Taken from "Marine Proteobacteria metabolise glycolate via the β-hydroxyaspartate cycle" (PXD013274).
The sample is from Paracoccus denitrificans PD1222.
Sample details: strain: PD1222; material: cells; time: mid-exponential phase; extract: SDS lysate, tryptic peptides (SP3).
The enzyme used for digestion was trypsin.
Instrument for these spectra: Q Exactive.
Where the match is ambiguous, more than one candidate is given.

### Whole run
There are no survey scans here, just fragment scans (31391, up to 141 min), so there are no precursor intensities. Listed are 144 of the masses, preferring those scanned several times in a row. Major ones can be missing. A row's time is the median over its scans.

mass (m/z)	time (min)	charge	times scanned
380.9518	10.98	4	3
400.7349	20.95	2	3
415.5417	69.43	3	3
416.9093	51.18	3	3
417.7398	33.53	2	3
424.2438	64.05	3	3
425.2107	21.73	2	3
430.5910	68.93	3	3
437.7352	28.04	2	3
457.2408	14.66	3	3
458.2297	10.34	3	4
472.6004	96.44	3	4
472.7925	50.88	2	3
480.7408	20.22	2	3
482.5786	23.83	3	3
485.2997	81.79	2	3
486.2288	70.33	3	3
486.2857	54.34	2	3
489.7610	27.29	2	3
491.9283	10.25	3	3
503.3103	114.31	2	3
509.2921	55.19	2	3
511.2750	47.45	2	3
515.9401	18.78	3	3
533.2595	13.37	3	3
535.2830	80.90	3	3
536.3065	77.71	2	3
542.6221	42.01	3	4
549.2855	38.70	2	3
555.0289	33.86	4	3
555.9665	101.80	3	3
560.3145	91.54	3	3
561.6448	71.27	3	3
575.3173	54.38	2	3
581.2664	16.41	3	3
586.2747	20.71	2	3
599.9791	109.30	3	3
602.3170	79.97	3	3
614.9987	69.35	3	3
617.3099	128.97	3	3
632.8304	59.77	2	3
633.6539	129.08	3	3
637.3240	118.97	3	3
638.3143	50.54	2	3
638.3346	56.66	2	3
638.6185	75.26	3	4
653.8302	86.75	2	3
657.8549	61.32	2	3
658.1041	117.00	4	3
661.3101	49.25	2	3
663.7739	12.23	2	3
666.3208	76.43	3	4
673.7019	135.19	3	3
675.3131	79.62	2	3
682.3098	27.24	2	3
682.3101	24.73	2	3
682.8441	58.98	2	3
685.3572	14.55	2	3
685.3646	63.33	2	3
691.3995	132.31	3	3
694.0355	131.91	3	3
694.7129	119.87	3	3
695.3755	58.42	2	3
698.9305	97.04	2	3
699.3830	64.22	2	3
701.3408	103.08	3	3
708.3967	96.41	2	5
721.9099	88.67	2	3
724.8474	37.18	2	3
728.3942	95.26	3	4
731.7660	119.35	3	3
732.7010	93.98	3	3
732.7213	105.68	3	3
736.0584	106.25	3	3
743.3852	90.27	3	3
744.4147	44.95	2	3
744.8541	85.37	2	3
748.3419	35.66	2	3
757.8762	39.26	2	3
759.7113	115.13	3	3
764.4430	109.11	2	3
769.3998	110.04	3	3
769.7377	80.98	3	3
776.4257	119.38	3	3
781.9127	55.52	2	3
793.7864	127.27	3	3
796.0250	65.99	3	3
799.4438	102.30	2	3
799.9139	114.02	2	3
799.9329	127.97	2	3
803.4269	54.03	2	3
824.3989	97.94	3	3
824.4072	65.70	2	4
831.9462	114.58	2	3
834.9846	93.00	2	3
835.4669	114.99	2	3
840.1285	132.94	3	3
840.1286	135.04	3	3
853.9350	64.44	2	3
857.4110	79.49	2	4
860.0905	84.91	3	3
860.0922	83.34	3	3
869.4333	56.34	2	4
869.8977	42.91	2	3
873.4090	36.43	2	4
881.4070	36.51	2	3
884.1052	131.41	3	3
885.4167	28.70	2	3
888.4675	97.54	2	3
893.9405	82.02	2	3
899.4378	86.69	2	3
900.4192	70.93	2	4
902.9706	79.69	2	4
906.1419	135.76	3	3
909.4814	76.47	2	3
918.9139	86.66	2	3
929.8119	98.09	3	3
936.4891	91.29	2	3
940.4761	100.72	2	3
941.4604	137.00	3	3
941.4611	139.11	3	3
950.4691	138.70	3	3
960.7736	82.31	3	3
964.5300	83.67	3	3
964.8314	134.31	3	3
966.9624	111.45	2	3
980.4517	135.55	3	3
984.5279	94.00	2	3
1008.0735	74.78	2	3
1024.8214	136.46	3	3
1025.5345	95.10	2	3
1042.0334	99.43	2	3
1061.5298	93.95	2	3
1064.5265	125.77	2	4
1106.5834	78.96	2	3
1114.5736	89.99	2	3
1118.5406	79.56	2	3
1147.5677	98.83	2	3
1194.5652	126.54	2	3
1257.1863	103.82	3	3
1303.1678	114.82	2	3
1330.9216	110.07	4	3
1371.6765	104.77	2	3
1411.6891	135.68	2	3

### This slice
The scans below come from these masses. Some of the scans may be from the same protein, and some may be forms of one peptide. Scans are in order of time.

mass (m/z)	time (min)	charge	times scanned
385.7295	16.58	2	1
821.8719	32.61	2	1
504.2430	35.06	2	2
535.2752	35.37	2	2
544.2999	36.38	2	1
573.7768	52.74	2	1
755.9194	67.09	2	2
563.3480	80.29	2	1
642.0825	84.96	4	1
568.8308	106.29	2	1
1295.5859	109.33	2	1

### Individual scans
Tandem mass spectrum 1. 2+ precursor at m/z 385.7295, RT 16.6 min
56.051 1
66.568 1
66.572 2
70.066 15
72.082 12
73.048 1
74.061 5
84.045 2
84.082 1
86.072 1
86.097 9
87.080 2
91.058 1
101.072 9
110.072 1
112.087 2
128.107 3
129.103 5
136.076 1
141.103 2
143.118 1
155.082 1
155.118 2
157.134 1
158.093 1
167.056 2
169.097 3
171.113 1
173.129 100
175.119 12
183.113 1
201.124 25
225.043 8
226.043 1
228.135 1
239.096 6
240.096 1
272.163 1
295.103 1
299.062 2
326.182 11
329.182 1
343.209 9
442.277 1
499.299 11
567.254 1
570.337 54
Putative peptide: TVAGVPAR
P(correct): 0.99
Protein: Serine acetyltransferase (Pden_2885, A1B625)
Assignments: a2 at 173.129, y6 at 570.337, b2 at 201.124, imm. P at 70.066, y1 at 175.119, imm. V at 72.082, y5 at 499.299, y3-NH3 at 326.182, y3 at 343.209, a1 at 74.061, internal PA at 169.097, imm. R-NH3 at 112.087, internal PA-CO at 141.103, internal VAG at 228.135, y1-NH3 at 158.093, y4 at 442.277, b4 at 329.182, internal VA-CO at 143.118, b3 at 272.163, internal VA at 171.113, b2-H2O at 183.113

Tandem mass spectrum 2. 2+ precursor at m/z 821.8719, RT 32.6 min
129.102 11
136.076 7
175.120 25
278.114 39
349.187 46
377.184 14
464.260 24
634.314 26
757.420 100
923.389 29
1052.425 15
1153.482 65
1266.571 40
Putative peptide: YGGVITEC[Carbamidomethyl]EPSTSSR
P(correct): 0.99
Protein: beta-hydroxyaspartate dehydratase (bhcB, A1B8Z2)
Assignments: y10 at 1153.482, y3 at 349.187, y11 at 1266.571, b3 at 278.114, y8 at 923.389, y6 at 634.314, y1 at 175.120, y9 at 1052.425, b4 at 377.184, imm. Y at 136.076

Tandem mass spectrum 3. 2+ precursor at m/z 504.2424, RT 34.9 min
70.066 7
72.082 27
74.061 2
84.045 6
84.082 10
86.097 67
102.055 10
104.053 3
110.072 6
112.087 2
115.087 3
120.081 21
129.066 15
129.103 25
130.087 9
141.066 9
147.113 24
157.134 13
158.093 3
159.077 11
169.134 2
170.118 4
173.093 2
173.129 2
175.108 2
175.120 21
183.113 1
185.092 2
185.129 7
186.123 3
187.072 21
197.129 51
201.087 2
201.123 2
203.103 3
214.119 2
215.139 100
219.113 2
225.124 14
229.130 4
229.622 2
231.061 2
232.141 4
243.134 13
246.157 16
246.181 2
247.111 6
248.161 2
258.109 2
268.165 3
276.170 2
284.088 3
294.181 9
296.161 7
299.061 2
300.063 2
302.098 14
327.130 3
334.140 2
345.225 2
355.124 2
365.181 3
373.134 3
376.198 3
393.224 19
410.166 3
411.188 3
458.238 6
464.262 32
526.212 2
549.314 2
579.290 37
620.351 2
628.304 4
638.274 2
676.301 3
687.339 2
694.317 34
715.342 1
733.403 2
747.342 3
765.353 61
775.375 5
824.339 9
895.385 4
Putative peptide: EIADDAFAR
P(correct): 0.99
Protein: Serine acetyltransferase (Pden_2885, A1B625)
Assignments: a2 at 215.139, imm. L/I at 86.097, y7 at 765.353, y5 at 579.290, y6 at 694.317, y4 at 464.262, imm. F at 120.081, y1 at 175.120, y3 at 393.224, y2 at 246.157, internal ADD at 302.098, b2-H2O at 225.124, internal IA-CO at 157.134, b2 at 243.134, a1 at 102.055, internal IA at 185.129, b3-H2O at 296.161, imm. E-H2O at 84.045, y2-NH3 at 229.130, y7-H2O at 747.342, internal ADDA at 373.134, y1-NH3 at 158.093, y3-NH3 at 376.198, b4-H2O at 411.188, y6-H2O at 676.301, b5-H2O at 526.212, imm. R-NH3 at 112.087, internal DD at 231.061, internal AF at 219.113, internal DAF at 334.140
Probably co-isolated: DAAEAGFAVR/2 at m/z 503.75, with b2 at 187.072, b3 at 258.109, y3 at 345.225, y5 at 549.314, y6 at 620.351

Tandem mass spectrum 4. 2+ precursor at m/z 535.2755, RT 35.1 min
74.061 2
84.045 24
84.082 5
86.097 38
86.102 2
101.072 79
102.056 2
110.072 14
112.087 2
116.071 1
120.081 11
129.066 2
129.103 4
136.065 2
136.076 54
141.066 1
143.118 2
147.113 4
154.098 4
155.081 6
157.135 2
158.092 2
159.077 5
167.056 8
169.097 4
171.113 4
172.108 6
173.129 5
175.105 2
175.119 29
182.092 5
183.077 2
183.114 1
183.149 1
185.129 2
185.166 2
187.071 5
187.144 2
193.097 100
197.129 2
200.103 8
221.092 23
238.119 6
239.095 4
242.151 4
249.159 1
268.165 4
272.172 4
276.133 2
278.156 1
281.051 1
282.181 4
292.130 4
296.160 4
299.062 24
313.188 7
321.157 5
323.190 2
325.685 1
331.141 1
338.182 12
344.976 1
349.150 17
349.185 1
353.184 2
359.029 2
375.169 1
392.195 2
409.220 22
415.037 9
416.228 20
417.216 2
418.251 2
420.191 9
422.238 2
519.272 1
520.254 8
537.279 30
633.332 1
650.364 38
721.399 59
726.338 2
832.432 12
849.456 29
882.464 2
Putative peptide: GYQALQAYR
P(correct): 0.99
Protein: Serine acetyltransferase (Pden_2885, A1B625)
Assignments: a2 at 193.097, imm. Q at 101.072, y6 at 721.399, imm. Y at 136.076, y5 at 650.364, imm. L/I at 86.097, y4 at 537.279, y1 at 175.119, y7 at 849.456, imm. Q-NH3 at 84.045, b2 at 221.092, y3 at 409.220, b3 at 349.150, y7-NH3 at 832.432, y2 at 338.182, b4 at 420.191, internal QA at 200.103, y4-NH3 at 520.254, internal QAL at 313.188, internal QA-CO at 172.108, a3 at 321.157, internal YQ at 292.130, internal LQ at 242.151, y3-NH3 at 392.195, imm. R-NH3 at 112.087, y1-NH3 at 158.092, internal AL-CO at 157.135, internal AL at 185.129, y4-H2O at 519.272, y5-NH3 at 633.332, y5^2 at 325.685, b3-H2O at 331.141

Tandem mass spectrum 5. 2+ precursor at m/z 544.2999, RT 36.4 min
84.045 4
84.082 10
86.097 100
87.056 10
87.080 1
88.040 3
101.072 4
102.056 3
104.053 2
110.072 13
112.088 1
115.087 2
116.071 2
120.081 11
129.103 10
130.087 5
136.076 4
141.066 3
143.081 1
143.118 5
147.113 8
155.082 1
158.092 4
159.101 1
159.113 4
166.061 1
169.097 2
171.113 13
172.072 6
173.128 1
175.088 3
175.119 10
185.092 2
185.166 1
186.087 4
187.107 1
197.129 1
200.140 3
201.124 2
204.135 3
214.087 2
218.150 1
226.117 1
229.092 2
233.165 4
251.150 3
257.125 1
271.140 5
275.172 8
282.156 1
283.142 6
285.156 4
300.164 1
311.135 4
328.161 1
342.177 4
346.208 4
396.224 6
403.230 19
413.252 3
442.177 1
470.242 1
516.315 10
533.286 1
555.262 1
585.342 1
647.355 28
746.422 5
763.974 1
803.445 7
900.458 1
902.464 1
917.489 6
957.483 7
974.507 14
Putative peptide: IGNGVMIGAGAK
P(correct): 0.99
Protein: Serine acetyltransferase (Pden_2885, A1B625)
Assignments: imm. L/I at 86.097, y7 at 647.355, y5 at 403.230, y11 at 974.507, b2 at 171.113, y1-H2O at 129.103, imm. K-NH3 at 84.082, y6 at 516.315, imm. N at 87.056, y3 at 275.172, y1 at 147.113, y9 at 803.445, y11-NH3 at 957.483, internal GN at 172.072, y10 at 917.489, y1-NH3 at 130.087, a2 at 143.118, internal NGV at 271.140, y8 at 746.422, b4 at 342.177, internal GAG at 186.087, y4 at 346.208, b3 at 285.156, y2-H2O at 200.140, internal GNG at 229.092, imm. M at 104.053, y2-NH3 at 201.124, internal GNGV at 328.161, y10-NH3 at 900.458, y2 at 218.150, b6-NH3 at 555.262, internal GAGA at 257.125

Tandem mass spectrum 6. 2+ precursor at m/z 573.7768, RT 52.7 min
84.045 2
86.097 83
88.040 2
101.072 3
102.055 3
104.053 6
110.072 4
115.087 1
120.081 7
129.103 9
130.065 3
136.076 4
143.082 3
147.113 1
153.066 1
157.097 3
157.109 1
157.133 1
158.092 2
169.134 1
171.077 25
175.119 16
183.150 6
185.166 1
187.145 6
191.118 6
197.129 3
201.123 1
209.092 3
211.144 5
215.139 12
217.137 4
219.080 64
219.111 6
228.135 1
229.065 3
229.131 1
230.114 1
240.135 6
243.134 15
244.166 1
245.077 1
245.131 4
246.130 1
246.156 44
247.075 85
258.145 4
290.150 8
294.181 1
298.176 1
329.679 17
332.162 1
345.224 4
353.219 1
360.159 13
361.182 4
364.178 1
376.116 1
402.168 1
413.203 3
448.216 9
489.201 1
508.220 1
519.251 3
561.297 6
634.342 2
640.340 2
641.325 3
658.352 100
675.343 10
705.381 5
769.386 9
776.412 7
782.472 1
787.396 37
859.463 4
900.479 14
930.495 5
Putative peptide: DMIEPLSDAR
P(correct): 0.99
Protein: Serine acetyltransferase (Pden_2885, A1B625)
Assignments: y6 at 658.352, b2 at 247.075, imm. L/I at 86.097, a2 at 219.080, y2 at 246.156, y7 at 787.396, y6^2 at 329.679, y1 at 175.119, internal IE at 243.134, y8 at 900.479, b3 at 360.159, internal IE-CO at 215.139, y4 at 448.216, y7-H2O at 769.386, imm. M at 104.053, y5 at 561.297, internal PL-CO at 183.150, internal PL at 211.144, y3 at 361.182, internal MI-CO at 217.137, internal MI at 245.131, imm. E at 102.055, internal PLSD at 413.203, b2-H2O at 229.065, y6-NH3 at 641.325, imm. E-H2O at 84.045, y1-NH3 at 158.092, a1 at 88.040, y6-H2O at 640.340, b4 at 489.201, a3 at 332.162, internal PLS at 298.176, y1-H2O at 157.109, internal LS at 201.123, y2-NH3 at 229.131

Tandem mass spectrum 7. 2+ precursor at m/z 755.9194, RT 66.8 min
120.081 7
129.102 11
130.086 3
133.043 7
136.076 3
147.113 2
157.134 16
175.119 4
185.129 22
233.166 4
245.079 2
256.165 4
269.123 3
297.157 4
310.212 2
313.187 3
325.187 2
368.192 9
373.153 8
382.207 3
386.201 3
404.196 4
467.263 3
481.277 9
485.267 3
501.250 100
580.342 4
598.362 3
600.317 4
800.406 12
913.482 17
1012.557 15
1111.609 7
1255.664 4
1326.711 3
Putative peptide: IAAGSVVLAEVPPC[Carbamidomethyl]K
P(correct): 0.99
Protein: Serine acetyltransferase (Pden_2885, A1B625)
Assignments: y4 at 501.250, b2 at 185.129, y8 at 913.482, a2 at 157.134, y9 at 1012.557, y7 at 800.406, y1-H2O at 129.102, b6-H2O at 481.277, y10 at 1111.609, imm. C(cam) at 133.043, y12 at 1255.664, y5 at 600.317, y3 at 404.196, b3 at 256.165, b7-H2O at 580.342, b7 at 598.362, y13 at 1326.711, b5-H2O at 382.207, b4 at 313.187, y1-NH3 at 130.086, y1 at 147.113

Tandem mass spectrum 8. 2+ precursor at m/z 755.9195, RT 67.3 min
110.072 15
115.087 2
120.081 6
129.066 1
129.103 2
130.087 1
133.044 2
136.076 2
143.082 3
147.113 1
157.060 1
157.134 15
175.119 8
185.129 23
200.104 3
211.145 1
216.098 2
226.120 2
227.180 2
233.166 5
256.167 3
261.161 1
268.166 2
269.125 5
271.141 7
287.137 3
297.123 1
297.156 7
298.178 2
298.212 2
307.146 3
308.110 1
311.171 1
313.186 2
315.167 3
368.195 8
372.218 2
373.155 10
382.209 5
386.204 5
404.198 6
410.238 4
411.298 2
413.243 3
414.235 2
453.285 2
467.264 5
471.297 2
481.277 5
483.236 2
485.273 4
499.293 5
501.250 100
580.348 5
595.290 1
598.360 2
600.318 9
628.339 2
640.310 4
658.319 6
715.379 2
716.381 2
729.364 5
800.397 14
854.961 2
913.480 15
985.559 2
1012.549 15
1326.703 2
The same precursor as scan 7. Recurring here: that scan's y1, y3, y4, y5, y7, y8, y9 and y13.
Putative peptide: IAAGSVVLAEVPPC[Carbamidomethyl]K
P(correct): 0.99
Protein: Serine acetyltransferase (Pden_2885, A1B625)
Assignments: y4 at 501.250, b2 at 185.129, y8 at 913.480, y9 at 1012.549, a2 at 157.134, y7 at 800.397, y5 at 600.318, y3 at 404.198, b6-H2O at 481.277, y6 at 729.364, b7-H2O at 580.348, b6 at 499.293, b5-H2O at 382.209, y2 at 307.146, b3 at 256.167, internal AA at 143.082, internal VLAE at 413.243, internal AGSV at 315.167, internal AAG at 200.104, internal AAGS at 287.137, b7 at 598.360, y4-H2O at 483.236, y1-H2O at 129.103, internal AA-CO at 115.087, b4 at 313.186, y13 at 1326.703, internal AGS at 216.098, a6 at 471.297, y12^2 at 628.339, imm. C(cam) at 133.044, y1 at 147.113, internal AG at 129.066, y1-NH3 at 130.087

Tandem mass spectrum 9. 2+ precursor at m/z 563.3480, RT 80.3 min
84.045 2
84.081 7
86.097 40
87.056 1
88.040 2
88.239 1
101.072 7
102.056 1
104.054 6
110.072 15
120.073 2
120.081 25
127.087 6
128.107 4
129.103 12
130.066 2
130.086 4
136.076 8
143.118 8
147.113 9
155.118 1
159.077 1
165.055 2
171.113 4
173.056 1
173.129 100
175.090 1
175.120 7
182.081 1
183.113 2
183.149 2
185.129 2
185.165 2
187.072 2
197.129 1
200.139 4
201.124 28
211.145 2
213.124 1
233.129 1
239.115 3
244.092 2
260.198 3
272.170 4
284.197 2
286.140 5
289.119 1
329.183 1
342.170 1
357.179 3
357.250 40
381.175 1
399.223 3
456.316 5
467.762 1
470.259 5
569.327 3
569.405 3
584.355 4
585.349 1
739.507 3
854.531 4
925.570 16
Putative peptide: TVADGLLVPLK
P(correct): 0.99
Protein: beta-hydroxyaspartate dehydratase (bhcB, A1B8Z2)
Assignments: a2 at 173.129, imm. L/I at 86.097, y3 at 357.250, b2 at 201.124, y9 at 925.570, y1-H2O at 129.103, y1 at 147.113, internal VA-CO at 143.118, imm. K-NH3 at 84.081, y4 at 456.316, internal VAD at 286.140, internal VA at 171.113, y1-NH3 at 130.086, y8 at 854.531, y7 at 739.507, y2 at 260.198, internal DGLL at 399.223, y5 at 569.405, internal ADGL at 357.179, b2-H2O at 183.113, internal PL-CO at 183.149, imm. D at 88.040, internal GLL at 284.197, internal PL at 211.145, internal AD at 187.072, internal ADG at 244.092, internal AD-CO at 159.077, internal VP at 197.129, internal DG at 173.056

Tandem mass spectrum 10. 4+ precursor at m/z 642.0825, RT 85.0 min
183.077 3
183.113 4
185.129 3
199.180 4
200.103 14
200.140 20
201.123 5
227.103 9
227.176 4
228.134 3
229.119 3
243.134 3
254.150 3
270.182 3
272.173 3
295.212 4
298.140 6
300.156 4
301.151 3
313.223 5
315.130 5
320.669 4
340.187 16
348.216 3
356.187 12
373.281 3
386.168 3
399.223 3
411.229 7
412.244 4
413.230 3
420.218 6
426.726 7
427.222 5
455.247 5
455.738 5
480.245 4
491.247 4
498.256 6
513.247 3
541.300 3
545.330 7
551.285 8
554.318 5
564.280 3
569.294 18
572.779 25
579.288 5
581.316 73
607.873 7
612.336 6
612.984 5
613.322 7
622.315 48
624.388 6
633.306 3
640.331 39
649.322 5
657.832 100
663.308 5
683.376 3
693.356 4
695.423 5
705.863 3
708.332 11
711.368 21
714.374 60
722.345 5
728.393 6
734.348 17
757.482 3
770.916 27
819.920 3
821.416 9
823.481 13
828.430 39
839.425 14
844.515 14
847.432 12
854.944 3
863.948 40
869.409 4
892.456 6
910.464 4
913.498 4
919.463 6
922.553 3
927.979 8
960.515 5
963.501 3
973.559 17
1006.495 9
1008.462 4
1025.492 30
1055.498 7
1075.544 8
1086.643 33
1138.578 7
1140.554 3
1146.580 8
Putative peptide: APELSAAAQADLLAVYERDPATHR
P(correct): 0.50
Runners-up: PAELSAAAQADLLAVYERDPATHR, 0.45
The order of two neighbouring residues is in doubt.
Protein: Serine acetyltransferase (Pden_2885, A1B625), if the peptide is right
Assignments (first sequence): y11^2 at 657.832, y5 at 581.316, y12^2 at 714.374, y10^2 at 622.315, y15^2 at 863.948, y14^2 at 828.430, b7 at 640.331, b11 at 1025.492, y13^2 at 770.916, y9^2 at 572.779, b8 at 711.368, b6 at 569.294, internal PEL at 340.187, internal AQ at 200.103, b9 at 839.425, b9-H2O at 821.416, internal PE at 227.103, b6-H2O at 551.285, y16^2 at 927.979, b12 at 1138.578, y7^2 at 426.726, b4 at 411.229, b3 at 298.140, b5 at 498.256, a7 at 612.336, y16-NH3^2 at 919.463, b10-H2O at 892.456, internal LS at 201.123, internal PELS at 427.222, internal QAD at 315.130, y11-NH3^2 at 649.322, y8^2 at 491.247, internal LS-H2O at 183.113, b11-NH3 at 1008.462, internal ADL at 300.156, b5-H2O at 480.245, b8-H2O at 693.356, internal LL-CO at 199.180, internal LL at 227.176, b10 at 910.464, internal LA at 185.129, internal AQAD at 386.168, y15-H2O^2 at 854.944, y3 at 413.230, internal DL at 229.119, y14-NH3^2 at 819.920, internal SAAA at 301.151, a8 at 683.376, a6 at 541.300, y12-NH3^2 at 705.863, internal EL at 243.134, y17^2 at 963.501

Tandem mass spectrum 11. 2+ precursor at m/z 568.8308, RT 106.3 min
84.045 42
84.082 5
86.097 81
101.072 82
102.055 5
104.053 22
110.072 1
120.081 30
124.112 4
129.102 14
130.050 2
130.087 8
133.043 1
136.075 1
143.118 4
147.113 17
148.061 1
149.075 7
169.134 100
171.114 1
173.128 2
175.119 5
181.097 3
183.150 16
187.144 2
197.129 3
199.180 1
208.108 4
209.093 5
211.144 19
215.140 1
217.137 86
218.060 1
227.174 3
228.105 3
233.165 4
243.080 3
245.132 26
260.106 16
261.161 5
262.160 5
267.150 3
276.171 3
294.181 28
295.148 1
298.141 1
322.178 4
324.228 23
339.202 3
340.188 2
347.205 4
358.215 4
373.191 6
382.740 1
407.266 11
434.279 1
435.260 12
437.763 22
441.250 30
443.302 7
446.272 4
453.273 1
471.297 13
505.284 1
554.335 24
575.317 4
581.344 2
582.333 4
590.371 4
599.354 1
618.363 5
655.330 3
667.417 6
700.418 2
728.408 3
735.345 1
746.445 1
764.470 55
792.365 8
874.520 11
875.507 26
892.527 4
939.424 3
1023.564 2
Putative peptide: LMQPILFFK
P(correct): 0.99
Protein: Serine acetyltransferase (Pden_2885, A1B625)
Assignments: a2 at 217.137, imm. Q at 101.072, imm. L/I at 86.097, y6 at 764.470, imm. Q-NH3 at 84.045, imm. F at 120.081, y3 at 441.250, y2 at 294.181, y7-NH3 at 875.507, b2 at 245.132, y4 at 554.335, internal PIL at 324.228, imm. M at 104.053, internal PI at 211.144, y1 at 147.113, internal PI-CO at 183.150, internal MQ at 260.106, y1-H2O at 129.102, internal PILF at 471.297, y1-NH3 at 130.087, y5 at 667.417, b3 at 373.191, internal LF at 261.161, imm. K-NH3 at 84.082, internal PILFF at 618.363, internal LF-CO at 233.165, y7 at 892.527, y2-H2O at 276.171, internal QPI at 339.202, internal IL at 227.174, y8 at 1023.564, internal IL-CO at 199.180, y6^2 at 382.740
Probably co-isolated: VTDPLELFGC[Carbamidomethyl]EVTAR/3 at m/z 569.62, with y1 at 175.119, y3 at 347.205, y4 at 446.272, y5 at 575.317, b6 at 655.330, y6 at 735.345, y7 at 792.365

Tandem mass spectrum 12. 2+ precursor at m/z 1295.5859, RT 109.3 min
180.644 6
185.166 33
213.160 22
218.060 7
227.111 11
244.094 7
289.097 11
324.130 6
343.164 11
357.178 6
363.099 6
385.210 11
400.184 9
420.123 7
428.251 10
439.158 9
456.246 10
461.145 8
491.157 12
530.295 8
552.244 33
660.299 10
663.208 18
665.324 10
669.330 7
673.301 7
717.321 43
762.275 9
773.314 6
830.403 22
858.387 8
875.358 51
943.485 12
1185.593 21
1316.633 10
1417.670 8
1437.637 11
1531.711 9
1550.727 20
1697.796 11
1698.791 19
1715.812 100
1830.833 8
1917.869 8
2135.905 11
Putative peptide: IVGDAGC[Carbamidomethyl]SDPSNTMNQLLGHEDLF
P(correct): 0.99
Protein: Serine acetyltransferase (Pden_2885, A1B625)
Assignments: y15 at 1715.812, b9 at 875.358, y6 at 717.321, a2 at 185.166, y7 at 830.403, b2 at 213.160, y10 at 1185.593, y15-NH3 at 1698.791, y8 at 943.485, b4 at 385.210, internal AGC[Carbamidomethyl] at 289.097, internal VGDA at 343.164, y15-H2O at 1697.796, y11 at 1316.633, y5 at 660.299, a5 at 428.251, b5 at 456.246, y13 at 1531.711, internal PSNT at 400.184, internal GHED at 439.158, y16 at 1830.833, y17 at 1917.869, y12 at 1417.670, b7 at 673.301, internal GDA at 244.094, internal GC[Carbamidomethyl] at 218.060, internal C[Carbamidomethyl]SD at 363.099, internal GHE at 324.130

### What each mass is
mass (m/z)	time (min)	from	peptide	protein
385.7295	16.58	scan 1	TVAGVPAR	Serine acetyltransferase (A1B625)
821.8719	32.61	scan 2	YGGVITEC[Carbamidomethyl]EPSTSSR	bhcB
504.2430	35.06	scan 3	EIADDAFAR	Serine acetyltransferase (A1B625)
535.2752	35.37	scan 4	GYQALQAYR	Serine acetyltransferase (A1B625)
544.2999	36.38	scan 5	IGNGVMIGAGAK	Serine acetyltransferase (A1B625)
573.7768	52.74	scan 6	DMIEPLSDAR	Serine acetyltransferase (A1B625)
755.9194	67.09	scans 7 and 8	IAAGSVVLAEVPPC[Carbamidomethyl]K	Serine acetyltransferase (A1B625)
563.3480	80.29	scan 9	TVADGLLVPLK	bhcB
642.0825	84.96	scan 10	APELSAAAQADLLAVYERDPATHR (uncertain)	Serine acetyltransferase (A1B625), if the peptide is right
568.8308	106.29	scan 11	LMQPILFFK	Serine acetyltransferase (A1B625)
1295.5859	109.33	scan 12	IVGDAGC[Carbamidomethyl]SDPSNTMNQLLGHEDLF	Serine acetyltransferase (A1B625)

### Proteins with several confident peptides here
- Scans 1, 3, 4, 5, 6, 7, 8, 11 and 12: 8 peptides of Serine acetyltransferase (Pden_2885, A1B625). These scans cover residues 6-15, 78-86, 111-128, 209-220 and 233-279 of its 279 residues. Scan 10 may belong here too.
- Scans 2 and 9: 2 peptides of beta-hydroxyaspartate dehydratase (bhcB, A1B8Z2). These scans cover residues 115-129 and 228-238 of its 315 residues.